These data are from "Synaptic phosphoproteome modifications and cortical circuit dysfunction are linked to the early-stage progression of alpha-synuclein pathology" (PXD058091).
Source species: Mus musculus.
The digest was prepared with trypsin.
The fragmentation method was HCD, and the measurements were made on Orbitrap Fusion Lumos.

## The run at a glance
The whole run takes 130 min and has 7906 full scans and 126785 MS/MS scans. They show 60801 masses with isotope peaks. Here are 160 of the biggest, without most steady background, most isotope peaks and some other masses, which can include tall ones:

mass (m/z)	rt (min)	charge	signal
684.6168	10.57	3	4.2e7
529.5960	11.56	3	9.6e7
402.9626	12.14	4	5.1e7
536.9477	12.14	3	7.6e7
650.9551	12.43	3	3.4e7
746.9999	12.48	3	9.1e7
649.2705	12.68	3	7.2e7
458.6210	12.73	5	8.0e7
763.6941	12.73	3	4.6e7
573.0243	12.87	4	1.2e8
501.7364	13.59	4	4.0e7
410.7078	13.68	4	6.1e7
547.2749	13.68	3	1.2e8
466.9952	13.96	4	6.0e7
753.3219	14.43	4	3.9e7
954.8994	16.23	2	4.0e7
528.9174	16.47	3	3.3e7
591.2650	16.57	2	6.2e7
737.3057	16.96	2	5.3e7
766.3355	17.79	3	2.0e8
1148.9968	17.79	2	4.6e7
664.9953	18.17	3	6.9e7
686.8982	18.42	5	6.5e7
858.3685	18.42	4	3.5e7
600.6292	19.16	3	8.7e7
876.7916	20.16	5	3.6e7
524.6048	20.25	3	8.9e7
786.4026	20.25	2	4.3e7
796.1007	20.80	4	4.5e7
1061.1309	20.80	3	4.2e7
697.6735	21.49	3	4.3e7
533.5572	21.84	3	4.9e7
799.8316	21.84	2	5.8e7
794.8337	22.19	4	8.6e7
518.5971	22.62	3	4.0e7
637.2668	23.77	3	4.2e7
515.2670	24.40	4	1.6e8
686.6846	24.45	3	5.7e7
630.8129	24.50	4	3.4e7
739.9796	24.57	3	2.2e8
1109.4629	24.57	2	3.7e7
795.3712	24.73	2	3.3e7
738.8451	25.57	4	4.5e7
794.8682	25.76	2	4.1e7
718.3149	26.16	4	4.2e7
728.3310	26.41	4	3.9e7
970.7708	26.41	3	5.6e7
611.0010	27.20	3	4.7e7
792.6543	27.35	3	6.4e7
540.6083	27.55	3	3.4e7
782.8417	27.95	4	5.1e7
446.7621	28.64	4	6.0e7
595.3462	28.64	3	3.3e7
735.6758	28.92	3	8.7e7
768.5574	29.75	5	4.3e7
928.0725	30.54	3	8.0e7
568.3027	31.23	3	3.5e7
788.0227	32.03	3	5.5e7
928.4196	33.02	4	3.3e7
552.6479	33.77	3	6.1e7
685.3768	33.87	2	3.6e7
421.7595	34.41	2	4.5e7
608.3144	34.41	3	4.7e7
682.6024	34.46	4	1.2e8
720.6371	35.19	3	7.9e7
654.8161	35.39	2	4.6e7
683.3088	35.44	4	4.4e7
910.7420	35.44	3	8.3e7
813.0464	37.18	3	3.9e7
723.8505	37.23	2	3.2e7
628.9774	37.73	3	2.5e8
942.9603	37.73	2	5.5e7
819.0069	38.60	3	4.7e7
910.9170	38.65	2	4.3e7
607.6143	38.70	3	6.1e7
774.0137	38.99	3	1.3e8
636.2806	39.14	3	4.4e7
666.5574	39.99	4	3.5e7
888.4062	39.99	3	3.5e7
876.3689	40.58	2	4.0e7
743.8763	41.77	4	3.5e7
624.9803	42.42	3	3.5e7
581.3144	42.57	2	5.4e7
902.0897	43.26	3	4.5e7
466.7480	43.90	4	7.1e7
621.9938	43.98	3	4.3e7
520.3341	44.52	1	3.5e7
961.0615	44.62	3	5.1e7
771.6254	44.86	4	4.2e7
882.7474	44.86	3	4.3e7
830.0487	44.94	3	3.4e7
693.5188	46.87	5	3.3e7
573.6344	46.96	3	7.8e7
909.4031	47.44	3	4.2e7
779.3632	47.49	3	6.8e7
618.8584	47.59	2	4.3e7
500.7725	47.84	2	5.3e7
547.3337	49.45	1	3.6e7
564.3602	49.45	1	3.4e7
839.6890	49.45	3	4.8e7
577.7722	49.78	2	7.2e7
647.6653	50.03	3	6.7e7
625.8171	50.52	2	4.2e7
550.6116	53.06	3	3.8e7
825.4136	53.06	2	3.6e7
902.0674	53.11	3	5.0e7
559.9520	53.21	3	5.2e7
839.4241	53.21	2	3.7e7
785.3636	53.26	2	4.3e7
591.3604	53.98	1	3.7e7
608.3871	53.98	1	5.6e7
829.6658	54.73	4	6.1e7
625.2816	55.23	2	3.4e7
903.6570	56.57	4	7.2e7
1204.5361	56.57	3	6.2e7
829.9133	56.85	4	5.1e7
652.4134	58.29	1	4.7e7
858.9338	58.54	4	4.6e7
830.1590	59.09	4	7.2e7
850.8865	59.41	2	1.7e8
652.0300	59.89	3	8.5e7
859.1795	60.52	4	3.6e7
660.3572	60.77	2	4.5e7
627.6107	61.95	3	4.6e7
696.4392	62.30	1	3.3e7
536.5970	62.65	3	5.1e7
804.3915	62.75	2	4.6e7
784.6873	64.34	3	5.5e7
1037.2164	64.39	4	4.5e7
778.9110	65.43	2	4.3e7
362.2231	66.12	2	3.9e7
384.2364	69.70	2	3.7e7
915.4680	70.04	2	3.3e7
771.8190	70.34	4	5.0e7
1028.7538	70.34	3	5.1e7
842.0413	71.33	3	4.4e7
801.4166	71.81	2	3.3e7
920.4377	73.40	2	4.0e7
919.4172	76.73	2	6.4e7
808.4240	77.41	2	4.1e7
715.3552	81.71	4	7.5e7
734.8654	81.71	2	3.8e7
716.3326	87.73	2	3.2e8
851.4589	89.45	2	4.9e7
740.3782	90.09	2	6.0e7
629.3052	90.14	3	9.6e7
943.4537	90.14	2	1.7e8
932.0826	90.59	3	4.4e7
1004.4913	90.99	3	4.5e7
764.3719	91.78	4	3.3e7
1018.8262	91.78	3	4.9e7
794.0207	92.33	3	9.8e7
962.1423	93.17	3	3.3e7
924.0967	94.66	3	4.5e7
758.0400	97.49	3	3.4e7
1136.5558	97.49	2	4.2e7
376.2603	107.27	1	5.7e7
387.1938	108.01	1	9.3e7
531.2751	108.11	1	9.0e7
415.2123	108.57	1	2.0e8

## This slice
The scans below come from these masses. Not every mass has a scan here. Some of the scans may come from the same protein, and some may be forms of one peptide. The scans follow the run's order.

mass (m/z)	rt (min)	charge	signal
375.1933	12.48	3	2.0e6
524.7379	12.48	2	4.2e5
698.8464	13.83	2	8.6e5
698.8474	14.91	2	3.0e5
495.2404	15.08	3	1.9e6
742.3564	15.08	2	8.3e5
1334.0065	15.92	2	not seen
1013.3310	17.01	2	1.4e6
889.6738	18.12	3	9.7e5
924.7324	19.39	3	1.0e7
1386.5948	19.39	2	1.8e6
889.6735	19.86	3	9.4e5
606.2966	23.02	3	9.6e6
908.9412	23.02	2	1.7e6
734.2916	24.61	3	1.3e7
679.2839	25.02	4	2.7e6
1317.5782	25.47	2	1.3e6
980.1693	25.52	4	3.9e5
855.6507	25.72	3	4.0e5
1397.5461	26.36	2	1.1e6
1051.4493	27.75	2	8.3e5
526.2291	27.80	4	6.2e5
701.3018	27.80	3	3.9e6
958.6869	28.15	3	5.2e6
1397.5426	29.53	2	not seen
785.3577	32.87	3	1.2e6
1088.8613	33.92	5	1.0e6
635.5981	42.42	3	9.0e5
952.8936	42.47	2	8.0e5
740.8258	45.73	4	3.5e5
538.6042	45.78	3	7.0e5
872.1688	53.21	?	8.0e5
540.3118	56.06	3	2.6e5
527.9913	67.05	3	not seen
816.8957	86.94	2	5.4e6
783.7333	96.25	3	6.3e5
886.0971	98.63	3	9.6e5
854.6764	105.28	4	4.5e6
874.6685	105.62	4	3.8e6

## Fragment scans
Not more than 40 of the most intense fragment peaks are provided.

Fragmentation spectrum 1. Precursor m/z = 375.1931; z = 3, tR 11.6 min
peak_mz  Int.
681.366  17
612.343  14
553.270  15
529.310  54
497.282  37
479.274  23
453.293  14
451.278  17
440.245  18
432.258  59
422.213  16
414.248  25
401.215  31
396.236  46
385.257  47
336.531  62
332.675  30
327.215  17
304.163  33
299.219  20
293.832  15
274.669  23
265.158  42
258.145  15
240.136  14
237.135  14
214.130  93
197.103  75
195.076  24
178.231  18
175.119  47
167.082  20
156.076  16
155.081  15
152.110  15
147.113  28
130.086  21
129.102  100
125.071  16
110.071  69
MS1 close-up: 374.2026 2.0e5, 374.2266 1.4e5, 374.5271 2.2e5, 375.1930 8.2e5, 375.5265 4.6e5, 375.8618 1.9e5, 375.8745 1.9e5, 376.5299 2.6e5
Top candidate: GRIST[Phospho]PERK
Estimated probability: 95%
Other contenders: GRIS[Phospho]TPERK - 5%
The peaks do not settle the modification site.
Marked peaks, assuming the first: [(147.113, "y1"), (152.110, "y2(2+)"), (432.258, "y3"), (529.310, "y4"), (265.158, "y4(2+)"), (214.130, "b2"), (327.215, "b3"), (414.248, "b4"), (129.102, "y1-H2O"), (130.086, "y1-NH3"), (612.343, "y5-H3PO4"), (197.103, "b2-NH3"), (396.236, "b4-H2O"), (497.282, "b5-H3PO4"), (440.245, "b8-H3PO4(2+)"), (299.219, "a3")]

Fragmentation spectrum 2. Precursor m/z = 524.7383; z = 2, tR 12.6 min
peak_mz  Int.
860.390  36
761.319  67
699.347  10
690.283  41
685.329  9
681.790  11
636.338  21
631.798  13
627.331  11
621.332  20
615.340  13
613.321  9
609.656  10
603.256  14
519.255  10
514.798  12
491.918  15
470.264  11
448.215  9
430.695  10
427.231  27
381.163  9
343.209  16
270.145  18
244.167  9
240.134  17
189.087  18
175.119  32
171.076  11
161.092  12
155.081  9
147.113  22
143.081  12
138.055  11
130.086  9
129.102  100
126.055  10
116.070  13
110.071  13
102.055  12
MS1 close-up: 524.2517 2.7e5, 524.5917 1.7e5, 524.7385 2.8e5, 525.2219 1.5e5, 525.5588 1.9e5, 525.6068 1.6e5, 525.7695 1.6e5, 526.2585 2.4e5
Top candidate: STVASC[Carbamidomethyl]MHR
Estimated probability: 99%
Marked peaks: [(175.119, "y1"), (603.256, "y4"), (690.283, "y5"), (761.319, "y6"), (381.163, "y6(2+)"), (860.390, "y7"), (430.695, "y7(2+)"), (189.087, "b2"), (171.076, "b2-H2O"), (270.145, "b3-H2O"), (161.092, "a2"), (110.071, "Imm-H")]

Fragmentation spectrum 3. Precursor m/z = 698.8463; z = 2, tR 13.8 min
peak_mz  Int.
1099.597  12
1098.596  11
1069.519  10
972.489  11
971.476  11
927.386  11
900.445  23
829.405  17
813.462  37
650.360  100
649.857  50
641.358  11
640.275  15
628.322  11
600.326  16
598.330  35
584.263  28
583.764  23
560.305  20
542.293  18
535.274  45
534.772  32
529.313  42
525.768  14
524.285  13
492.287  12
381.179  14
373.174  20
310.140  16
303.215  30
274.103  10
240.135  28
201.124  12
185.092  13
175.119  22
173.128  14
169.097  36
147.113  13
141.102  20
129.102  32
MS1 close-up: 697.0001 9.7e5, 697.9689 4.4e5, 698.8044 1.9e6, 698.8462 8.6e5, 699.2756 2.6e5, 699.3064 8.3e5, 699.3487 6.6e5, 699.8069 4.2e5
Top candidate: VTDGISKS[Phospho]PEKR
Estimated probability: 98%
Marked peaks: [(175.119, "y1"), (303.215, "y2"), (529.313, "y4"), (201.124, "b2"), (373.174, "b4"), (598.330, "y5-H3PO4"), (813.462, "y7-H3PO4"), (492.287, "y9-H3PO4(2+)"), (1098.596, "y10-H3PO4"), (600.326, "y11-H3PO4(2+)"), (173.128, "a2"), (649.857, "p-H3PO4(2+)"), (274.103, "TDG internal"), (1099.597, "y10-H3PO4+i")]

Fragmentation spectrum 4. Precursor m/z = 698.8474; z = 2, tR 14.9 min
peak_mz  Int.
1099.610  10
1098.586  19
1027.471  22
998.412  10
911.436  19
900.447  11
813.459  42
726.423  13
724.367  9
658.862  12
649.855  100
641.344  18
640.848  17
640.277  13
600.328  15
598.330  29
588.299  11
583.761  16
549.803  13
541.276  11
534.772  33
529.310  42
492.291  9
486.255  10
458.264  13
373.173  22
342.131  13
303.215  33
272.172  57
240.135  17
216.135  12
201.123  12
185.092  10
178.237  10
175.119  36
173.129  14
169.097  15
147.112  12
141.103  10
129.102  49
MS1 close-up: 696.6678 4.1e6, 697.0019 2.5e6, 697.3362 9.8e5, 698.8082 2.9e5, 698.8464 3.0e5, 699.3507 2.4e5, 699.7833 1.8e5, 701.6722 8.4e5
Same precursor as scan 3. Recurring here: scan 3's b2, b4, y1, y2 and y4.
Top candidate: VTDGISKS[Phospho]PEKR
Estimated probability: 99%
Marked peaks: [(175.119, "y1"), (303.215, "y2"), (529.310, "y4"), (911.436, "y7"), (541.276, "y9(2+)"), (201.123, "b2"), (373.173, "b4"), (486.255, "b5"), (598.330, "y5-H3PO4"), (726.423, "y6-H3PO4"), (813.459, "y7-H3PO4"), (492.291, "y9-H3PO4(2+)"), (1098.586, "y10-H3PO4"), (549.803, "y10-H3PO4(2+)"), (600.328, "y11-H3PO4(2+)"), (173.129, "a2"), (458.264, "a5"), (649.855, "p-H3PO4(2+)"), (216.135, "SK internal")]

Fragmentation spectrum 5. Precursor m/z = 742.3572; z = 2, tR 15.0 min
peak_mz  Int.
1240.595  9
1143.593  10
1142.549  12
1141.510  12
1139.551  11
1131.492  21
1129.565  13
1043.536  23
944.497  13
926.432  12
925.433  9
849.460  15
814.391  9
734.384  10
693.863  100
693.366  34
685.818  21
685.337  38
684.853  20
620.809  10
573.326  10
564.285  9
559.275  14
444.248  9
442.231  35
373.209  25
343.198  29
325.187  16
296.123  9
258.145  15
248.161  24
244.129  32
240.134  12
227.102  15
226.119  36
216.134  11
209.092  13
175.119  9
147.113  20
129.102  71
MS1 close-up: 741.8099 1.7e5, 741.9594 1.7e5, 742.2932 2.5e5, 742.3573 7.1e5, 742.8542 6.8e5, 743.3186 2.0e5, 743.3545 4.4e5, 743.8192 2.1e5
Top candidate: DKVTDGISKS[Phospho]PEK
Estimated probability: 95%
Other contenders: DKVTDGIS[Phospho]KSPEK - 5%
The peaks do not settle the modification site.
Marked peaks, assuming the first: [(147.113, "y1"), (373.209, "y3"), (925.433, "y8"), (1141.510, "y10"), (1240.595, "y11"), (684.853, "y12(2+)"), (244.129, "b2"), (343.198, "b3"), (444.248, "b4"), (559.275, "b5"), (944.497, "b9"), (129.102, "y1-H2O"), (258.145, "y2-H2O"), (442.231, "y4-H3PO4"), (1043.536, "y10-H3PO4"), (226.119, "b2-H2O"), (227.102, "b2-NH3"), (325.187, "b3-H2O"), (216.134, "a2"), (693.366, "p-H3PO4(2+)")]

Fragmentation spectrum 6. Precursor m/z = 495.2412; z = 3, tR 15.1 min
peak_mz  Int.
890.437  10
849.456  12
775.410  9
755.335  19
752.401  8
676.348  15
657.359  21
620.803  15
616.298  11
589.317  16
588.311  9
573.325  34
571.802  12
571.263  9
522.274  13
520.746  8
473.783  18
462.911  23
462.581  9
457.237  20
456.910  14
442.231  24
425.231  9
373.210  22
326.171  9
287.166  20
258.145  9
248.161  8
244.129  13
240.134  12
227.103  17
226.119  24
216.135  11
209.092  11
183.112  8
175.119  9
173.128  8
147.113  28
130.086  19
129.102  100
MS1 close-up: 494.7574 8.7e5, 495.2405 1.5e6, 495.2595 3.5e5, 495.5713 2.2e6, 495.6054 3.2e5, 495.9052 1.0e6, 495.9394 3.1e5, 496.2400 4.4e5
The same neutral mass as scan 5, at another charge and at about the same time. Shared peaks include scan 5's b2, y1 and y3.
Top candidate: DKVTDGISKS[Phospho]PEK
Estimated probability: 95%
Marked peaks: [(147.113, "y1"), (373.210, "y3"), (755.335, "y6"), (520.746, "y9(2+)"), (571.263, "y10(2+)"), (620.803, "y11(2+)"), (244.129, "b2"), (616.298, "b6"), (129.102, "y1-H2O"), (130.086, "y1-NH3"), (258.145, "y2-H2O"), (442.231, "y4-H3PO4"), (657.359, "y6-H3PO4"), (522.274, "y10-H3PO4(2+)"), (571.802, "y11-H3PO4(2+)"), (226.119, "b2-H2O"), (227.103, "b2-NH3"), (326.171, "b3-NH3"), (216.135, "a2"), (462.581, "p-H3PO4(3+)")]

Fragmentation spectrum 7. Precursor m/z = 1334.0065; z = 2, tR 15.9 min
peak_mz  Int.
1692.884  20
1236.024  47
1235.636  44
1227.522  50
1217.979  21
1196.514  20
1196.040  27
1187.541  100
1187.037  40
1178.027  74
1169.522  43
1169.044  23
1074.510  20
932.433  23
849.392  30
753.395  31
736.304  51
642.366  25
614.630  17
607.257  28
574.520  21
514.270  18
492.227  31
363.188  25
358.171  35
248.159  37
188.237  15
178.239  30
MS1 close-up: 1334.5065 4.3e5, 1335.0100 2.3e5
Top candidate: KNDGVKESSES[Phospho]T[Phospho]NTT[Phospho]IEDEDTK
Estimated probability: 15%
Other contenders: KNDGVKESSES[Phospho]T[Phospho]NT[Phospho]TIEDEDTK - 15%; KNDGVKESSES[Phospho]TNT[Phospho]T[Phospho]IEDEDTK - 15%; KNDGVKESSEST[Phospho]NT[Phospho]T[Phospho]IEDEDTK - 10%; anything else - 45%
The peaks do not settle the modification site.
Marked peaks, assuming the first: [(248.159, "y2"), (363.188, "y3"), (492.227, "y4"), (607.257, "y5"), (736.304, "y6"), (849.392, "y7"), (358.171, "b3"), (514.270, "b5"), (642.366, "b6"), (1074.510, "b10"), (932.433, "y8-H3PO4"), (753.395, "b7-H2O")]

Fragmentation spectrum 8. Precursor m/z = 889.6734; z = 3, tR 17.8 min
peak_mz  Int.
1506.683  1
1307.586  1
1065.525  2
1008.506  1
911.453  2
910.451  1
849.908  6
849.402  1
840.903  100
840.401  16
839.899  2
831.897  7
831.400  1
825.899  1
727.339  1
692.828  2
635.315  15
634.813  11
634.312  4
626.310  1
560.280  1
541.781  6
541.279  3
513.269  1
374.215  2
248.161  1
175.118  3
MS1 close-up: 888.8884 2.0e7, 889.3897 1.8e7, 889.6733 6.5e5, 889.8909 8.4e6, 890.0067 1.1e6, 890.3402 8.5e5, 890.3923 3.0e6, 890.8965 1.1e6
Top candidate: unknown

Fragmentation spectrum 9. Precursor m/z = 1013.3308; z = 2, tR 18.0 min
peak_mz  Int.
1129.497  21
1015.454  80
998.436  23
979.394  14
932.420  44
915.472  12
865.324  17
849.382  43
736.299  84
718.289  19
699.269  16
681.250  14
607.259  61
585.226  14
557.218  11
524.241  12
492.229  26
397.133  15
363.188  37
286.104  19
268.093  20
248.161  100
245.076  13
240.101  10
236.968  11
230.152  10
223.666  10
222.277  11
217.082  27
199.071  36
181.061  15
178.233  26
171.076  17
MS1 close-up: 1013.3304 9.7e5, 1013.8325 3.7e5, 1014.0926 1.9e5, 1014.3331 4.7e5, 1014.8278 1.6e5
Top candidate: ESS[Phospho]ES[Phospho]TNTT[Phospho]IEDEDTK
Estimated probability: 15%
Other contenders: ESSES[Phospho]T[Phospho]NTT[Phospho]IEDEDTK - 15%; ESS[Phospho]EST[Phospho]NTT[Phospho]IEDEDTK - 10%; ESS[Phospho]ES[Phospho]T[Phospho]NTTIEDEDTK - 10%; anything else - 50%
The peaks do not settle the modification site.
Marked peaks, assuming the first: [(248.161, "y2"), (363.188, "y3"), (492.229, "y4"), (607.259, "y5"), (736.299, "y6"), (849.382, "y7"), (217.082, "b2"), (230.152, "y2-H2O"), (718.289, "y6-H2O"), (932.420, "y8-H3PO4"), (557.218, "y9-H2O(2+)"), (199.071, "b2-H2O"), (286.104, "b3-H3PO4"), (245.076, "ED internal")]

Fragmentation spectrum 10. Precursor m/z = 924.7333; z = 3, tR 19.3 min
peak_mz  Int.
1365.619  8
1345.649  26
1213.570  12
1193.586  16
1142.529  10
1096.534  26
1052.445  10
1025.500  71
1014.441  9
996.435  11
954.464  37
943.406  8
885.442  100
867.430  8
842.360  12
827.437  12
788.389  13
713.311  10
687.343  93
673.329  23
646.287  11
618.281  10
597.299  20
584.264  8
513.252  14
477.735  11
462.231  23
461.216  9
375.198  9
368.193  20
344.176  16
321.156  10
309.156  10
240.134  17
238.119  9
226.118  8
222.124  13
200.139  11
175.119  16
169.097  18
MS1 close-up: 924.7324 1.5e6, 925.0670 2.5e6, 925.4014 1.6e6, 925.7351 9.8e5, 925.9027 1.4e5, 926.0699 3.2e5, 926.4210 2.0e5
Top candidate: AKPAAQSEEETATS[Phospho]PAAS[Phospho]PTPQSAER
Estimated probability: 85%
Other contenders: AKPAAQSEEETAT[Phospho]SPAAS[Phospho]PTPQSAER - 10%
The peaks do not settle the modification site.
Marked peaks, assuming the first: [(175.119, "y1"), (375.198, "y3"), (462.231, "y4"), (687.343, "y6"), (344.176, "y6(2+)"), (788.389, "y7"), (885.442, "y8"), (1052.445, "y9"), (646.287, "y12(2+)"), (200.139, "b2"), (1142.529, "b11"), (1213.570, "b12"), (867.430, "y8-H2O"), (954.464, "y9-H3PO4"), (477.735, "y9-H3PO4(2+)"), (1025.500, "y10-H3PO4"), (513.252, "y10-H3PO4(2+)"), (1096.534, "y11-H3PO4"), (1193.586, "y12-H3PO4"), (597.299, "y12-H3PO4(2+)"), (169.097, "PA internal"), (226.118, "PQ internal"), (240.134, "PAA internal"), (368.193, "PAAQ internal"), (584.264, "PAAQSE internal")]

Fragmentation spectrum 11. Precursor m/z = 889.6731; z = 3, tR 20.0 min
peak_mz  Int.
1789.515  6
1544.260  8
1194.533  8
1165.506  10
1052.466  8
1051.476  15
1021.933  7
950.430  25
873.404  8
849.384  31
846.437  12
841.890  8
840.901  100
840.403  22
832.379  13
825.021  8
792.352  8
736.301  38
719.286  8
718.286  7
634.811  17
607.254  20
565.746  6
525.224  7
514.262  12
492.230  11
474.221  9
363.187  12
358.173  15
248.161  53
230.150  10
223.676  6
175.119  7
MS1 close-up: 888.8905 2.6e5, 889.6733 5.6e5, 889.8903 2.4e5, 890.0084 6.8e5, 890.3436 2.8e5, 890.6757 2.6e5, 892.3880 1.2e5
Top candidate: KNDGVKES[Phospho]S[Phospho]ES[Phospho]TNTTIEDEDTK
Estimated probability: 45%
Other contenders: KNDGVKESS[Phospho]ES[Phospho]T[Phospho]NTTIEDEDTK - 15%; KNDGVKES[Phospho]S[Phospho]EST[Phospho]NTTIEDEDTK - 15%; KNDGVKES[Phospho]SES[Phospho]T[Phospho]NTTIEDEDTK - 10%; anything else - 15%
The peaks do not settle the modification site.
Marked peaks, assuming the first: [(248.161, "y2"), (363.187, "y3"), (492.230, "y4"), (607.254, "y5"), (736.301, "y6"), (849.384, "y7"), (950.430, "y8"), (1051.476, "y9"), (358.173, "b3"), (514.262, "b5"), (230.150, "y2-H2O"), (474.221, "y4-H2O"), (718.286, "y6-H2O")]

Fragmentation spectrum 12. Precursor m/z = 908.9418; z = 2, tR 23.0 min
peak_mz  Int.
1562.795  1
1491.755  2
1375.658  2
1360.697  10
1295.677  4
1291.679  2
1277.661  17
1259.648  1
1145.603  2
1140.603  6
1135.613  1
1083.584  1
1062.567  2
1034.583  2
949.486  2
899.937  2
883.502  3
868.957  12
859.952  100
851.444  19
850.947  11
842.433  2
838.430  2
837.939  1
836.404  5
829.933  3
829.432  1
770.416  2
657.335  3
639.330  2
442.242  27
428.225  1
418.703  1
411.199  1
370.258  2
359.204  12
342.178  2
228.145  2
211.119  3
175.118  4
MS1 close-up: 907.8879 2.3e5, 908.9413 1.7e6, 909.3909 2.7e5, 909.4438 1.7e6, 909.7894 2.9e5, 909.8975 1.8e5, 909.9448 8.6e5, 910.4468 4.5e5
Top candidate: ARVDHGAEIITQS[Phospho]PSR
Estimated probability: 99%
Marked peaks: [(175.118, "y1"), (359.204, "y3"), (1375.658, "y12"), (228.145, "b2"), (442.242, "b4"), (836.404, "b8"), (418.703, "b8(2+)"), (949.486, "b9"), (1062.567, "b10"), (1291.679, "b12"), (342.178, "y3-NH3"), (428.225, "y4-H3PO4"), (657.335, "y6-H3PO4"), (770.416, "y7-H3PO4"), (883.502, "y8-H3PO4"), (1083.584, "y10-H3PO4"), (1140.603, "y11-H3PO4"), (1277.661, "y12-H3PO4"), (639.330, "y12-H3PO4(2+)"), (1491.755, "y14-H3PO4"), (211.119, "b2-NH3"), (1145.603, "b11-H2O"), (1360.697, "b13-H3PO4"), (859.952, "p-H3PO4(2+)"), (899.937, "p-H2O(2+)")]

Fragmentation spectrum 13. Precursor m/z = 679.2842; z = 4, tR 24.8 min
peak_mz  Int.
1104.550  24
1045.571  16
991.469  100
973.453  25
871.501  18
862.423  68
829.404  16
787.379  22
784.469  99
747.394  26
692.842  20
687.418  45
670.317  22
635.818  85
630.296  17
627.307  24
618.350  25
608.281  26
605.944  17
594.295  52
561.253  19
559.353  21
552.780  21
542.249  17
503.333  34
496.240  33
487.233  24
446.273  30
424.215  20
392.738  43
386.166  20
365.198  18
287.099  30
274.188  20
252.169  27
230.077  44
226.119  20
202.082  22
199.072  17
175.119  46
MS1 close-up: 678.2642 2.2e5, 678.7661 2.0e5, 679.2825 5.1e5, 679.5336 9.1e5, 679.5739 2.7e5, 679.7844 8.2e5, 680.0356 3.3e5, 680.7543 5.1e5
Top candidate: NDGVKES[Phospho]SES[Phospho]TNTTIEDEDTKVR
Estimated probability: 15%
Other contenders: NDGVKESS[Phospho]ES[Phospho]TNTTIEDEDTKVR - 15%; NDGVKES[Phospho]S[Phospho]ESTNTTIEDEDTKVR - 15%; NDGVKESS[Phospho]EST[Phospho]NTTIEDEDTKVR - 10%; anything else - 45%
The peaks do not settle the modification site.
Marked peaks, assuming the first: [(175.119, "y1"), (274.188, "y2"), (503.333, "y4"), (252.169, "y4(2+)"), (618.350, "y5"), (747.394, "y6"), (862.423, "y7"), (991.469, "y8"), (496.240, "y8(2+)"), (1104.550, "y9"), (552.780, "y9(2+)"), (230.077, "b2"), (287.099, "b3"), (386.166, "b4"), (365.198, "y6-H2O(2+)"), (973.453, "y8-H2O"), (487.233, "y8-H2O(2+)"), (594.295, "y10-H2O(2+)"), (202.082, "a2")]

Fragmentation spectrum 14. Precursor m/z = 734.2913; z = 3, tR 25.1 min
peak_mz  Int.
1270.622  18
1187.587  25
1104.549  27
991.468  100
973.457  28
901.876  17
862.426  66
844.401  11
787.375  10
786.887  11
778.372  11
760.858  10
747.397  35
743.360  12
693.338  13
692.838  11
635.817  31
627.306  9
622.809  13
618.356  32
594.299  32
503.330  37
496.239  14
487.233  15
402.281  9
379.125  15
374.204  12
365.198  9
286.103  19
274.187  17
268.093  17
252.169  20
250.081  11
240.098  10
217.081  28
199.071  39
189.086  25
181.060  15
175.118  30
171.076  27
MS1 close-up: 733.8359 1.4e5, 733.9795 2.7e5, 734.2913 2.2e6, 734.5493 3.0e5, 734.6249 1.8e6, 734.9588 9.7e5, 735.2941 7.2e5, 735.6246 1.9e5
Top candidate: ESSES[Phospho]TNTT[Phospho]IEDEDTKVR
Estimated probability: 35%
Other contenders: ESSEST[Phospho]NTT[Phospho]IEDEDTKVR - 25%; ESS[Phospho]ESTNTT[Phospho]IEDEDTKVR - 15%; ES[Phospho]SESTNTT[Phospho]IEDEDTKVR - 10%; anything else - 15%
The peaks do not settle the modification site.
Marked peaks, assuming the first: [(175.118, "y1"), (274.187, "y2"), (402.281, "y3"), (503.330, "y4"), (252.169, "y4(2+)"), (618.356, "y5"), (747.397, "y6"), (374.204, "y6(2+)"), (862.426, "y7"), (991.468, "y8"), (496.239, "y8(2+)"), (1104.549, "y9"), (217.081, "b2"), (365.198, "y6-H2O(2+)"), (973.457, "y8-H2O"), (487.233, "y8-H2O(2+)"), (1187.587, "y10-H3PO4"), (594.299, "y10-H3PO4(2+)"), (199.071, "b2-H2O"), (286.103, "b3-H2O"), (189.086, "a2")]

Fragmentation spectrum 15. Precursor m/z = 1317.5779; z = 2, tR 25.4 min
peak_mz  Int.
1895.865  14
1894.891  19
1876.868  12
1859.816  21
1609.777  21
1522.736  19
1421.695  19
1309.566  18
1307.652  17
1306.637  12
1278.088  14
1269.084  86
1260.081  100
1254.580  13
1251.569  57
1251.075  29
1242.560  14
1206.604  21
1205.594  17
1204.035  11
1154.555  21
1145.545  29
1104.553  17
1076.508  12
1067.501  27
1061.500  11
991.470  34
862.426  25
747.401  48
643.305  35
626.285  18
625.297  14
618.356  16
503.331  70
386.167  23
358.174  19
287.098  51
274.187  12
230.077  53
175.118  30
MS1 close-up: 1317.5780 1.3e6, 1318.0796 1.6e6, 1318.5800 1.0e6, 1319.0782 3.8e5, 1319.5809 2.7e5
Top candidate: NDGVKES[Phospho]SESTNTTIEDEDTKVR
Estimated probability: 30%
Other contenders: NDGVKESS[Phospho]ESTNTTIEDEDTKVR - 25%; NDGVKESSES[Phospho]TNTTIEDEDTKVR - 25%; NDGVKESSEST[Phospho]NTTIEDEDTKVR - 15%
The peaks do not settle the modification site.
Marked peaks, assuming the first: [(175.118, "y1"), (274.187, "y2"), (503.331, "y4"), (618.356, "y5"), (747.401, "y6"), (862.426, "y7"), (991.470, "y8"), (1104.553, "y9"), (1205.594, "y10"), (1306.637, "y11"), (230.077, "b2"), (287.098, "b3"), (386.167, "b4"), (643.305, "b6"), (625.297, "b6-H2O"), (626.285, "b6-NH3"), (358.174, "a4"), (1206.604, "y10+i"), (1307.652, "y11+i")]

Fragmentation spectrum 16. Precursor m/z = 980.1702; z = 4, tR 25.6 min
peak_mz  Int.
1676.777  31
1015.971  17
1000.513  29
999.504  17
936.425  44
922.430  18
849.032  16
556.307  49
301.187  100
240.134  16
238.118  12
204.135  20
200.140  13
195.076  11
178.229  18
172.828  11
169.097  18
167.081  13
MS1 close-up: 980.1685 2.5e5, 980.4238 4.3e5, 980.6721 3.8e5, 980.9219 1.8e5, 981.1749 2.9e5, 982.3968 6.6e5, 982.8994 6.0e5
Top candidate: unidentified

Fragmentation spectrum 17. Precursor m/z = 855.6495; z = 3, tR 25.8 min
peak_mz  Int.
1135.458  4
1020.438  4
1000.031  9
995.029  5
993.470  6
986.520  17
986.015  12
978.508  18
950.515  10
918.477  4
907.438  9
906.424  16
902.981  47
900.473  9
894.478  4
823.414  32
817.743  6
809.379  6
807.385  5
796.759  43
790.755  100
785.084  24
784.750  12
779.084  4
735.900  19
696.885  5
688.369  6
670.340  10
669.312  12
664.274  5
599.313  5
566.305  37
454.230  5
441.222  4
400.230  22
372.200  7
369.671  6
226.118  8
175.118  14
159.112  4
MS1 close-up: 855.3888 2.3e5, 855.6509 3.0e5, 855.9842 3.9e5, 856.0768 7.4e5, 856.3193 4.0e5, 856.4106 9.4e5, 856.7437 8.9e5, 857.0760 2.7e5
Top candidate: VSTGDTS[Phospho]PC[Carbamidomethyl]GTEDSSPAS[Phospho]PMHER
Estimated probability: 35%
Other contenders: VSTGDTSPC[Carbamidomethyl]GTEDS[Phospho]SPAS[Phospho]PMHER - 15%; VSTGDTSPC[Carbamidomethyl]GTEDSS[Phospho]PAS[Phospho]PMHER - 15%; VS[Phospho]TGDTSPC[Carbamidomethyl]GTEDSSPAS[Phospho]PMHER - 10%; anything else - 25%
The peaks do not settle the modification site.
Marked peaks, assuming the first: [(175.118, "y1"), (441.222, "y3"), (669.312, "y5"), (369.671, "y6-H3PO4(2+)"), (809.379, "y7-H3PO4"), (906.424, "y8-H3PO4"), (993.470, "y9-H3PO4"), (159.112, "a2")]

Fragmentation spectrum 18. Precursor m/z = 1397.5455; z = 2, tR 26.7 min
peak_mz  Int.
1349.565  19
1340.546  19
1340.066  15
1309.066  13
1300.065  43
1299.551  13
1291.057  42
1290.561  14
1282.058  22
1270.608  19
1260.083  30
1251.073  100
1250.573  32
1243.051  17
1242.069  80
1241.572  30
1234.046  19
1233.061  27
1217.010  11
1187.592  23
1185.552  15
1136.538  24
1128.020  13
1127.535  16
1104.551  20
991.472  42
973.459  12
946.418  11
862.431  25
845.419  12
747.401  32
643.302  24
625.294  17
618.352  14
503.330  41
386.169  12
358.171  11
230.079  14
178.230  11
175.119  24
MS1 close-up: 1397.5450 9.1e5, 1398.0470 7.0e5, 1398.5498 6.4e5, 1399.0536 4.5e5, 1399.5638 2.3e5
Top candidate: NDGVKESSES[Phospho]T[Phospho]NTT[Phospho]IEDEDTKVR
Estimated probability: 20%
Other contenders: NDGVKESSES[Phospho]T[Phospho]NT[Phospho]TIEDEDTKVR - 15%; NDGVKESSES[Phospho]TNT[Phospho]T[Phospho]IEDEDTKVR - 15%; NDGVKESSEST[Phospho]NT[Phospho]T[Phospho]IEDEDTKVR - 5%; anything else - 45%
The peaks do not settle the modification site.
Marked peaks, assuming the first: [(175.119, "y1"), (503.330, "y4"), (618.352, "y5"), (747.401, "y6"), (862.431, "y7"), (991.472, "y8"), (1104.551, "y9"), (1340.546, "y22(2+)"), (230.079, "b2"), (386.169, "b4"), (643.302, "b6"), (946.418, "b9"), (973.459, "y8-H2O"), (1187.592, "y10-H3PO4"), (625.294, "b6-H2O"), (358.171, "a4")]

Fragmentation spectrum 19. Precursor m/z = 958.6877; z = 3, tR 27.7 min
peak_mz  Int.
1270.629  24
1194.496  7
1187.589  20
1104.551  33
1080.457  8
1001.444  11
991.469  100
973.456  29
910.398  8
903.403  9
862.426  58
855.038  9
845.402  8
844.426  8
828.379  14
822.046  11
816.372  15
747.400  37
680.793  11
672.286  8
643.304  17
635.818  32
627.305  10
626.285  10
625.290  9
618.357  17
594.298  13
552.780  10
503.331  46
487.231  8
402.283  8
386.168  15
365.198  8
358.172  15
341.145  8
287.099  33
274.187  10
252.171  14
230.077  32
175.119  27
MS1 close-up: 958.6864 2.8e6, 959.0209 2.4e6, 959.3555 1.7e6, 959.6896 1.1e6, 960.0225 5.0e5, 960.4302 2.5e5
Top candidate: NDGVKES[Phospho]S[Phospho]ES[Phospho]TNTT[Phospho]IEDEDTKVR
Estimated probability: 25%
Other contenders: NDGVKESS[Phospho]ES[Phospho]T[Phospho]NTT[Phospho]IEDEDTKVR - 20%; NDGVKES[Phospho]SES[Phospho]T[Phospho]NTT[Phospho]IEDEDTKVR - 15%; NDGVKES[Phospho]S[Phospho]EST[Phospho]NTT[Phospho]IEDEDTKVR - 10%; anything else - 30%
The peaks do not settle the modification site.
Marked peaks, assuming the first: [(175.119, "y1"), (274.187, "y2"), (402.283, "y3"), (503.331, "y4"), (252.171, "y4(2+)"), (618.357, "y5"), (747.400, "y6"), (862.426, "y7"), (991.469, "y8"), (1104.551, "y9"), (552.780, "y9(2+)"), (230.077, "b2"), (287.099, "b3"), (386.168, "b4"), (643.304, "b6"), (365.198, "y6-H2O(2+)"), (845.402, "y7-NH3"), (973.456, "y8-H2O"), (487.231, "y8-H2O(2+)"), (1187.589, "y10-H3PO4"), (594.298, "y10-H3PO4(2+)"), (625.290, "b6-H2O"), (358.172, "a4")]

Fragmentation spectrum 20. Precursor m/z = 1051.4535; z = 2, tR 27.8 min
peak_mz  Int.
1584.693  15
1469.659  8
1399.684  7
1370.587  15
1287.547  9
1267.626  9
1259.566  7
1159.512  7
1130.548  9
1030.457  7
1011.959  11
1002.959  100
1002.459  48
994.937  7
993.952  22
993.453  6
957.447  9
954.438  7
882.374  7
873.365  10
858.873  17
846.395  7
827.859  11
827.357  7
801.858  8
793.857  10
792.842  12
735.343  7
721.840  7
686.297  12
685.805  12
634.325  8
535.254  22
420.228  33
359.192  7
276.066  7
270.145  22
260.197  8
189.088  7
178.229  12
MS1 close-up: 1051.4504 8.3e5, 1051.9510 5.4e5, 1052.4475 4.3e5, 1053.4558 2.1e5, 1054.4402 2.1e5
Top candidate: STVASC[Carbamidomethyl]MHRQET[Phospho]VDC[Carbamidomethyl]LK
Estimated probability: 99%
Marked peaks: [(260.197, "y2"), (420.228, "y3"), (535.254, "y4"), (634.325, "y5"), (189.088, "b2"), (359.192, "b4"), (1030.457, "b9"), (1287.547, "b11"), (846.395, "y7-H3PO4"), (1267.626, "y10-H3PO4"), (270.145, "b3-H2O"), (1370.587, "b12-H3PO4"), (685.805, "b12-H3PO4(2+)"), (1469.659, "b13-H3PO4"), (735.343, "b13-H3PO4(2+)"), (1584.693, "b14-H3PO4"), (792.842, "b14-H3PO4(2+)"), (1259.566, "a11"), (1002.459, "p-H3PO4(2+)"), (276.066, "DC[Carbamidomethyl] internal"), (1002.959, "p-H3PO4(2+)+i")]

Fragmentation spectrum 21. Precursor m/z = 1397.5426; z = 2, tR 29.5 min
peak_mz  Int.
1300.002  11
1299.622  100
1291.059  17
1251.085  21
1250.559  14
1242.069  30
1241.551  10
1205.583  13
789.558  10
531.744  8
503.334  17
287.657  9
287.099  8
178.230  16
Top candidate: no peptide assigned

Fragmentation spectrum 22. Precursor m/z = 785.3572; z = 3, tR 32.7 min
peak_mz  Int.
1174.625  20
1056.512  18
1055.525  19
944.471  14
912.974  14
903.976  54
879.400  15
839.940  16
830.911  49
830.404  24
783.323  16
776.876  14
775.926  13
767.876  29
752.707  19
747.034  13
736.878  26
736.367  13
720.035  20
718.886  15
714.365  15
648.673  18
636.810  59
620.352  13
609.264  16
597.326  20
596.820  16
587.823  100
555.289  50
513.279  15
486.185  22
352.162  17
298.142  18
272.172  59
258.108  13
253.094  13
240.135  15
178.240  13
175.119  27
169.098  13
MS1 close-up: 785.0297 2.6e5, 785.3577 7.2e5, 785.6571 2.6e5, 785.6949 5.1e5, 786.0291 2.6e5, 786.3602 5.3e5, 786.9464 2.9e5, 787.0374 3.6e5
Top candidate: VDHGAEIITQS[Phospho]PSRSS[Phospho]VASPR
Estimated probability: 20%
Other contenders: VDHGAEIITQS[Phospho]PS[Phospho]RSSVASPR - 20%; VDHGAEIITQS[Phospho]PSRS[Phospho]SVASPR - 20%; VDHGAEIITQS[Phospho]PSRSSVAS[Phospho]PR - 15%; anything else - 25%
The peaks do not settle the modification site.
Marked peaks, assuming the first: [(175.119, "y1"), (272.172, "y2"), (352.162, "b3"), (609.264, "b6"), (513.279, "y10-H3PO4(2+)"), (767.876, "y14-H3PO4(2+)"), (752.707, "p-H3PO4(3+)")]

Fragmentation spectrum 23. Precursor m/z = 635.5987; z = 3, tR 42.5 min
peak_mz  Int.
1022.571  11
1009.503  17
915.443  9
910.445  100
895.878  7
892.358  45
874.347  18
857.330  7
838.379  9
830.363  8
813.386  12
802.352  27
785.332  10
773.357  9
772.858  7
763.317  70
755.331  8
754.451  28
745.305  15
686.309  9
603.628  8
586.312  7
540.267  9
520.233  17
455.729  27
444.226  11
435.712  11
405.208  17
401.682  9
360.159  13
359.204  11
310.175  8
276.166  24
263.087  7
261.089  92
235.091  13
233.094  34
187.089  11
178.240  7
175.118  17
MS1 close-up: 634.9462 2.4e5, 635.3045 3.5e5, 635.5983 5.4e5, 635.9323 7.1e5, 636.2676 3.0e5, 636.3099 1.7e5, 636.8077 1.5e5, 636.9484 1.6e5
Top candidate: MMKDIS[Phospho]NLEENDETR
Estimated probability: 99%
Marked peaks: [(175.118, "y1"), (276.166, "y2"), (405.208, "y3"), (520.233, "y4"), (763.317, "y6"), (892.358, "y7"), (263.087, "b2"), (745.305, "y6-H2O"), (874.347, "y7-H2O"), (772.858, "y13-H3PO4(2+)"), (838.379, "y14-H3PO4(2+)"), (187.089, "b3-H2O(2+)"), (802.352, "b7-H3PO4"), (401.682, "b7-H3PO4(2+)"), (915.443, "b8-H3PO4"), (235.091, "a2"), (773.357, "y13-H3PO4(2+)+i")]

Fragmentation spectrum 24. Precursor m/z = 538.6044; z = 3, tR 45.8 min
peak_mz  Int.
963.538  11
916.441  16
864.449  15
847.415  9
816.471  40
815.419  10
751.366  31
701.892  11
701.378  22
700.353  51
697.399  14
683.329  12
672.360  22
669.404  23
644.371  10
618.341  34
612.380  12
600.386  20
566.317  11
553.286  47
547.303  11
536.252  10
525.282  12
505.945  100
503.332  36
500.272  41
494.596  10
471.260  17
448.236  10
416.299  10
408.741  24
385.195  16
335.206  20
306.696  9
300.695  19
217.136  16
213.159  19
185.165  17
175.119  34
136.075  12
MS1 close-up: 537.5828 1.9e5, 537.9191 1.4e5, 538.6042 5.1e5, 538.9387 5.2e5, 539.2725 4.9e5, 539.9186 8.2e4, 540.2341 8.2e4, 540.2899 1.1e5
Top candidate: NNRPAFFS[Phospho]PSLKR
Estimated probability: 99%
Marked peaks: [(175.119, "y1"), (416.299, "y3"), (503.332, "y4"), (600.386, "y5"), (300.695, "y5(2+)"), (385.195, "b3"), (553.286, "b5"), (700.353, "b6"), (847.415, "b7"), (669.404, "y6-H3PO4"), (335.206, "y6-H3PO4(2+)"), (816.471, "y7-H3PO4"), (408.741, "y7-H3PO4(2+)"), (963.538, "y8-H3PO4"), (566.317, "y10-H3PO4(2+)"), (644.371, "y11-H3PO4(2+)"), (683.329, "b6-NH3"), (916.441, "b8-H3PO4"), (672.360, "a6"), (505.945, "p-H3PO4(3+)")]

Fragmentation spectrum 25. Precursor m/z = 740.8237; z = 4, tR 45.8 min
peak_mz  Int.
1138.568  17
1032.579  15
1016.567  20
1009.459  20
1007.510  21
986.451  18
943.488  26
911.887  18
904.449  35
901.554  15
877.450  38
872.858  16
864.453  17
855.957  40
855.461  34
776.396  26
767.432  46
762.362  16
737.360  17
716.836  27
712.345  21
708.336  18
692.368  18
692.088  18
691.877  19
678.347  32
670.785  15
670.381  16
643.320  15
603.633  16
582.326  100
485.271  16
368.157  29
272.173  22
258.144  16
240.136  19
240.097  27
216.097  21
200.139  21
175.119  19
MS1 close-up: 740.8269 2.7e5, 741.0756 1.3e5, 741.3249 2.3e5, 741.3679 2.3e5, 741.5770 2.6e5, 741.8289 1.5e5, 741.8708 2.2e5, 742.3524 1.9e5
Top candidate: KESLS[Phospho]ESRDLDGS[Phospho]YDQLTGHPPGPSK
Estimated probability: 20%
Other contenders: KESLSES[Phospho]RDLDGS[Phospho]YDQLTGHPPGPSK - 15%; KES[Phospho]LSESRDLDGS[Phospho]YDQLTGHPPGPSK - 15%; KESLS[Phospho]ESRDLDGSY[Phospho]DQLTGHPPGPSK - 5%; anything else - 45%
The peaks do not settle the modification site.
Marked peaks, assuming the first: [(485.271, "y5"), (582.326, "y6"), (776.396, "y8"), (877.450, "y9"), (258.144, "b2"), (670.785, "b11(2+)"), (240.136, "b2-H2O"), (872.858, "b15-H3PO4(2+)")]

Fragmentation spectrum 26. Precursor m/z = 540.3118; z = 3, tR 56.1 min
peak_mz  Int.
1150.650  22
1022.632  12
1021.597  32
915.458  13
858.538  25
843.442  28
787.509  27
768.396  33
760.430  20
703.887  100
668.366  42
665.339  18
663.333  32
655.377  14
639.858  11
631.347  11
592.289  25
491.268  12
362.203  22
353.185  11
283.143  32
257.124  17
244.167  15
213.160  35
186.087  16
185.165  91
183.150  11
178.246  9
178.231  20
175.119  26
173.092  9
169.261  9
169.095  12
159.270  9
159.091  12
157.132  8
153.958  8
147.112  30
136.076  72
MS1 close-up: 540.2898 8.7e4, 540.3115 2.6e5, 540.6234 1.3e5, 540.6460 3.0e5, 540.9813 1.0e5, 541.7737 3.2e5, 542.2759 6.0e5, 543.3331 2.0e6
Top candidate: VLAGQEYAAKIINTK
Estimated probability: 99%
Marked peaks: [(147.112, "y1"), (362.203, "y3"), (787.509, "y7"), (858.538, "y8"), (1021.597, "y9"), (1150.650, "y10"), (639.858, "y11(2+)"), (668.366, "y12(2+)"), (703.887, "y13(2+)"), (760.430, "y14(2+)"), (213.160, "b2"), (173.092, "y3-NH3(2+)"), (631.347, "y11-NH3(2+)"), (185.165, "a2"), (186.087, "GQ internal"), (257.124, "AGQ internal"), (136.076, "Imm-Y")]

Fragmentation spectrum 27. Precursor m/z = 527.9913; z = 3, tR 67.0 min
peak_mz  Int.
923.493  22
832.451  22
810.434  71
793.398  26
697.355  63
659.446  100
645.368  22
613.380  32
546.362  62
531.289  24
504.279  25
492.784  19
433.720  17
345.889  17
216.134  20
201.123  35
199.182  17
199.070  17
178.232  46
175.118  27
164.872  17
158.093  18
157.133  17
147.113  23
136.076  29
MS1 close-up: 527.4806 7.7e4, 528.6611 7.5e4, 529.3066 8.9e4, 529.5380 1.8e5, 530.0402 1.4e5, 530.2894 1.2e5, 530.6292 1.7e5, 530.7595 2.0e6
Top candidate: DLKPENLLLASKLK
Estimated probability: 90%
Marked peaks: [(147.113, "y1"), (546.362, "y5"), (659.446, "y6"), (613.380, "y11(2+)"), (697.355, "b6"), (810.434, "b7"), (201.123, "a2"), (216.134, "SK internal")]

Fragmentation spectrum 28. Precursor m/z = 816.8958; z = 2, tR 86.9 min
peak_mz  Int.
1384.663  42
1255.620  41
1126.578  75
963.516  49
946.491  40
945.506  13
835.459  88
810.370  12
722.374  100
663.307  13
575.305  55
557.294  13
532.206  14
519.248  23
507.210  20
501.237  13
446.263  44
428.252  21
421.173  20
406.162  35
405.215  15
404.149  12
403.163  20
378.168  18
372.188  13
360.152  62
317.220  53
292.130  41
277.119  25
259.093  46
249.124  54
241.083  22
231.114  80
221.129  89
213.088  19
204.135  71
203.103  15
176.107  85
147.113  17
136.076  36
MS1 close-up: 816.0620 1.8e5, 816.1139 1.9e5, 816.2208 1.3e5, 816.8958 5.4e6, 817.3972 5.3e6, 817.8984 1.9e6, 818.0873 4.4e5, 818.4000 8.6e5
Top candidate: FTEEYQLFEELGK
Estimated probability: 99%
Marked peaks: [(147.113, "y1"), (204.135, "y2"), (317.220, "y3"), (446.263, "y4"), (575.305, "y5"), (722.374, "y6"), (835.459, "y7"), (963.516, "y8"), (1126.578, "y9"), (1255.620, "y10"), (1384.663, "y11"), (249.124, "b2"), (378.168, "b3"), (507.210, "b4"), (428.252, "y4-H2O"), (557.294, "y5-H2O"), (945.506, "y8-H2O"), (946.491, "y8-NH3"), (231.114, "b2-H2O"), (221.129, "a2"), (241.083, "EE-H2O internal"), (259.093, "EE internal"), (277.119, "FE internal"), (292.130, "YQ internal"), (403.163, "EYQ-H2O internal"), (405.215, "YQL internal"), (406.162, "FEE internal"), (421.173, "EYQ internal"), (519.248, "LFEE internal"), (136.076, "Imm-Y")]

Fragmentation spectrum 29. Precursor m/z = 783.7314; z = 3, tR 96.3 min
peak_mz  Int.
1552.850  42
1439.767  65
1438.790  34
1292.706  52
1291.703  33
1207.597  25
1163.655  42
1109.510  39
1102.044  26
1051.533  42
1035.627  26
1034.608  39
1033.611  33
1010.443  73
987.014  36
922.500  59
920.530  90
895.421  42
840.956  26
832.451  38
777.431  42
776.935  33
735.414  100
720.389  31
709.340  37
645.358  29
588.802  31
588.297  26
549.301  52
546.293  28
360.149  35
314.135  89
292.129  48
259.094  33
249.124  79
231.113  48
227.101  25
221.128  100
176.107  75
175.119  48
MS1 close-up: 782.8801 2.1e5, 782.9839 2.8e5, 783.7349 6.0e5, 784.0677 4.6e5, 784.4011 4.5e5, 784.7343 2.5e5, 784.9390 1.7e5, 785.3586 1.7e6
Compared with scan 28, the neutral mass is about 716.40 Da heavier. Shared peaks include scan 28's b2. Shifted by that mass: that scan's y2 to 920.530 (y9 here), y3 to 1033.611 (y10 here), y5 to 1291.703 (y12 here).
Top candidate: FTEEYQLFEELGKGAFSVVR
Estimated probability: 90%
Marked peaks: [(175.119, "y1"), (735.414, "y7"), (920.530, "y9"), (1033.611, "y10"), (1291.703, "y12"), (249.124, "b2"), (231.113, "b2-H2O"), (360.149, "b3-H2O"), (221.128, "a2"), (1034.608, "y10+i")]

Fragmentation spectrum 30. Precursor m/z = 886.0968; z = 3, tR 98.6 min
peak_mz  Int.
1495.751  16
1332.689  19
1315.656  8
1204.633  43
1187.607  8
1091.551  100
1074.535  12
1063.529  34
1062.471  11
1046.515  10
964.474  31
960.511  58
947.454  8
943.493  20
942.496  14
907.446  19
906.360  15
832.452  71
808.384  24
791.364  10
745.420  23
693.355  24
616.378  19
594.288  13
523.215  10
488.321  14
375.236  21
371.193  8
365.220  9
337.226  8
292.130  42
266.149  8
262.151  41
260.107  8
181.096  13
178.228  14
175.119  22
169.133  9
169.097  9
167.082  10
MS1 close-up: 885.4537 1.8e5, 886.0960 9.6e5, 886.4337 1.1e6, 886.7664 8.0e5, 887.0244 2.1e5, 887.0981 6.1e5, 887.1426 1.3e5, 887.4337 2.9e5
Top candidate: VS[Phospho]PVNDVDVGVYQLMQSEQLLSR
Estimated probability: 99%
Marked peaks: [(175.119, "y1"), (262.151, "y2"), (375.236, "y3"), (488.321, "y4"), (616.378, "y5"), (745.420, "y6"), (832.452, "y7"), (960.511, "y8"), (1091.551, "y9"), (1204.633, "y10"), (1332.689, "y11"), (1495.751, "y12"), (906.360, "b8"), (942.496, "y8-H2O"), (943.493, "y8-NH3"), (1187.607, "y10-NH3"), (1315.656, "y11-NH3"), (169.097, "b2-H3PO4"), (266.149, "b3-H3PO4"), (365.220, "b4-H3PO4"), (594.288, "b6-H3PO4"), (693.355, "b7-H3PO4"), (808.384, "b8-H3PO4"), (907.446, "b9-H3PO4"), (964.474, "b10-H3PO4"), (260.107, "MQ internal"), (292.130, "YQ internal"), (371.193, "EQL internal")]

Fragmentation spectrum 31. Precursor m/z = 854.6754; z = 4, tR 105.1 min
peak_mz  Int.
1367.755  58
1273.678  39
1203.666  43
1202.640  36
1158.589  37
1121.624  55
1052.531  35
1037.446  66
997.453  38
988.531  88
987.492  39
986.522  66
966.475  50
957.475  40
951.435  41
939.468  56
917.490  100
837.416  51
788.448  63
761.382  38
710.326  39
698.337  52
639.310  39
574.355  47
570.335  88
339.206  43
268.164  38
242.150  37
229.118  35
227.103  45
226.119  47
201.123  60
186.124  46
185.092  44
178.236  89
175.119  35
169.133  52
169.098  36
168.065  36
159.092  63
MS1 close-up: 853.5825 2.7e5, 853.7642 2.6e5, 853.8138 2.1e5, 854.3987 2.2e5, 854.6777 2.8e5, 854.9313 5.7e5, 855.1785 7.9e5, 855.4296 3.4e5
Top candidate: RLSNVSSS[Phospho]GSINLLES[Phospho]PQLATLAEDVTAALAK
Estimated probability: 30%
Other contenders: RLSNVSS[Phospho]SGSINLLES[Phospho]PQLATLAEDVTAALAK - 20%; RLSNVS[Phospho]SSGSINLLES[Phospho]PQLATLAEDVTAALAK - 20%; RLSNVSSSGS[Phospho]INLLES[Phospho]PQLATLAEDVTAALAK - 10%; anything else - 20%
The peaks do not settle the modification site.
Marked peaks, assuming the first: [(574.355, "y6"), (788.448, "y8"), (917.490, "y9"), (988.531, "y10"), (1273.678, "y13"), (570.335, "b5"), (698.337, "b13(2+)"), (951.435, "b17(2+)"), (201.123, "y2-NH3"), (957.475, "b10-H3PO4"), (1037.446, "b10-H2O"), (966.475, "b18-H3PO4(2+)")]

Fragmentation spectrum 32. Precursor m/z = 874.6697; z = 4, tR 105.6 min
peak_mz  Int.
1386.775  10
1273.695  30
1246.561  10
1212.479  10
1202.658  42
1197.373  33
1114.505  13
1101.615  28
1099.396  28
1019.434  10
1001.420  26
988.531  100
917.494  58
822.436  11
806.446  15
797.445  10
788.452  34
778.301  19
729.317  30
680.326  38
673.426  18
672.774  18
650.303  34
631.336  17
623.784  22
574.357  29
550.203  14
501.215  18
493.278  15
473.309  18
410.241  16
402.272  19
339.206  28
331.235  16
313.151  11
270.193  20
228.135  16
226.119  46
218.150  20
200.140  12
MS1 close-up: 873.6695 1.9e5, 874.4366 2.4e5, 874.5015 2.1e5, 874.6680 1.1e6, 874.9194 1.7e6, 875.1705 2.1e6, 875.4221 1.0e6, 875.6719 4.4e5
Top candidate: RLS[Phospho]NVS[Phospho]SS[Phospho]GSINLLESPQLATLAEDVTAALAK
Estimated probability: 25%
Other contenders: RLS[Phospho]NVS[Phospho]S[Phospho]SGSINLLESPQLATLAEDVTAALAK - 25%; RLS[Phospho]NVSS[Phospho]S[Phospho]GSINLLESPQLATLAEDVTAALAK - 20%; RLS[Phospho]NVS[Phospho]SSGS[Phospho]INLLESPQLATLAEDVTAALAK - 5%; anything else - 25%
The peaks do not settle the modification site.
Marked peaks, assuming the first: [(218.150, "y2"), (331.235, "y3"), (402.272, "y4"), (473.309, "y5"), (574.357, "y6"), (673.426, "y7"), (788.452, "y8"), (917.494, "y9"), (988.531, "y10"), (1101.615, "y11"), (1202.658, "y12"), (1273.695, "y13"), (1386.775, "y14"), (806.446, "y16(2+)"), (270.193, "b2"), (650.303, "b5"), (778.301, "b13(2+)"), (200.140, "y2-H2O"), (797.445, "y16-H2O(2+)"), (1197.373, "b10-H2O"), (672.774, "b12-H3PO4(2+)"), (729.317, "b13-H3PO4(2+)"), (226.119, "PQ internal"), (228.135, "IN internal"), (313.151, "SPQ internal"), (410.241, "PQLA internal")]

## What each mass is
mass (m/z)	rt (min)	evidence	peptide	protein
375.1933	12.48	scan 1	GRIST[Phospho]PERK (site uncertain)	Map2
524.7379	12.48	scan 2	STVASC[Carbamidomethyl]MHR	Camk2a
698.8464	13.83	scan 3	VTDGISKS[Phospho]PEKR	Map2
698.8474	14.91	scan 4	VTDGISKS[Phospho]PEKR	Map2
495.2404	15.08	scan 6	DKVTDGISKS[Phospho]PEK	Map2
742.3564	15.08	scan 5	DKVTDGISKS[Phospho]PEK (site uncertain)	Map2
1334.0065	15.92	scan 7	KNDGVKESSES[Phospho]T[Phospho]NTT[Phospho]IEDEDTK (only a guess)	Camk2a, if the peptide is right
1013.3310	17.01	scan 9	ESS[Phospho]ES[Phospho]TNTT[Phospho]IEDEDTK (only a guess)	Camk2a, if the peptide is right
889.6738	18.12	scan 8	no label	-
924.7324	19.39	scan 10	AKPAAQSEEETATS[Phospho]PAAS[Phospho]PTPQSAER (site uncertain)	Eif3b
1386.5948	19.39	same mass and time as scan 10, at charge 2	AKPAAQSEEETATS[Phospho]PAAS[Phospho]PTPQSAER (site uncertain)	Eif3b
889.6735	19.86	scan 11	KNDGVKES[Phospho]S[Phospho]ES[Phospho]TNTTIEDEDTK (site uncertain)	Camk2a
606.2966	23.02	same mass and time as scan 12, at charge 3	ARVDHGAEIITQS[Phospho]PSR	Map2
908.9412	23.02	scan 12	ARVDHGAEIITQS[Phospho]PSR	Map2
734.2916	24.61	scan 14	ESSES[Phospho]TNTT[Phospho]IEDEDTKVR (site uncertain)	Camk2a
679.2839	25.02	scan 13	NDGVKES[Phospho]SES[Phospho]TNTTIEDEDTKVR (only a guess)	Camk2a, if the peptide is right
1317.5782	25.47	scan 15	NDGVKES[Phospho]SESTNTTIEDEDTKVR (site uncertain)	Camk2a
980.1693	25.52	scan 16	no label	-
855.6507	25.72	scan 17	VSTGDTS[Phospho]PC[Carbamidomethyl]GTEDSSPAS[Phospho]PMHER (only a guess)	Uncharacterized protein KIAA0930 homolog (Q3UE31), if the peptide is right
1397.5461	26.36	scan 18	NDGVKESSES[Phospho]T[Phospho]NTT[Phospho]IEDEDTKVR (only a guess)	Camk2a, if the peptide is right
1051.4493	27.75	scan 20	STVASC[Carbamidomethyl]MHRQET[Phospho]VDC[Carbamidomethyl]LK	Camk2a
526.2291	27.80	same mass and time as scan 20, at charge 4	STVASC[Carbamidomethyl]MHRQET[Phospho]VDC[Carbamidomethyl]LK	Camk2a
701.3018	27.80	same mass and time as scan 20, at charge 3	STVASC[Carbamidomethyl]MHRQET[Phospho]VDC[Carbamidomethyl]LK	Camk2a
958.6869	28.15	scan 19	NDGVKES[Phospho]S[Phospho]ES[Phospho]TNTT[Phospho]IEDEDTKVR (only a guess)	Camk2a, if the peptide is right
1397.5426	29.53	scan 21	no label	-
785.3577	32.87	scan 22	VDHGAEIITQS[Phospho]PSRSS[Phospho]VASPR (only a guess)	Map2, if the peptide is right
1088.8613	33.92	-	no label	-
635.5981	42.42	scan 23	MMKDIS[Phospho]NLEENDETR	Slc6a17
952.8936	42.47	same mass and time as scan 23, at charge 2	MMKDIS[Phospho]NLEENDETR	Slc6a17
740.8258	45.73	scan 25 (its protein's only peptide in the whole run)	KESLS[Phospho]ESRDLDGS[Phospho]YDQLTGHPPGPSK (only a guess)	Kcnip2, if the peptide is right (rests on one peptide)
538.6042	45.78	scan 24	NNRPAFFS[Phospho]PSLKR	Uncharacterized protein KIAA0930 homolog (Q3UE31)
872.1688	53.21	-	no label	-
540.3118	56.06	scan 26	VLAGQEYAAKIINTK	Camk2a
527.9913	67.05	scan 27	DLKPENLLLASKLK	Camk2a
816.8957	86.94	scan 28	FTEEYQLFEELGK	Camk2a
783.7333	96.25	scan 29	FTEEYQLFEELGKGAFSVVR	Camk2a
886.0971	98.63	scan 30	VS[Phospho]PVNDVDVGVYQLMQSEQLLSR	Chmp7
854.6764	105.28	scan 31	RLSNVSSS[Phospho]GSINLLES[Phospho]PQLATLAEDVTAALAK (site uncertain)	Map2
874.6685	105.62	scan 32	RLS[Phospho]NVS[Phospho]SS[Phospho]GSINLLESPQLATLAEDVTAALAK (only a guess)	Map2, if the peptide is right

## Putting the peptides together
- Scans 1, 3, 4, 5, 6, 12 and 31: 5 peptides of Microtubule-associated protein 2 (Map2, P20357). These scans cover residues 1441-1449, 1530-1543, 1771-1786 and 1794-1825 of its 1828 residues. Scans 22 and 32 may belong here too.
- Scans 2, 11, 14, 15, 20, 26, 27, 28 and 29: 9 peptides of Calcium/calmodulin-dependent protein kinase type II subunit alpha (Camk2a, P11798). These scans cover residues 9-28, 33-47, 135-148, 275-291 and 323-346 of its 478 residues. Scans 7, 9, 13, 18 and 19 may belong here too.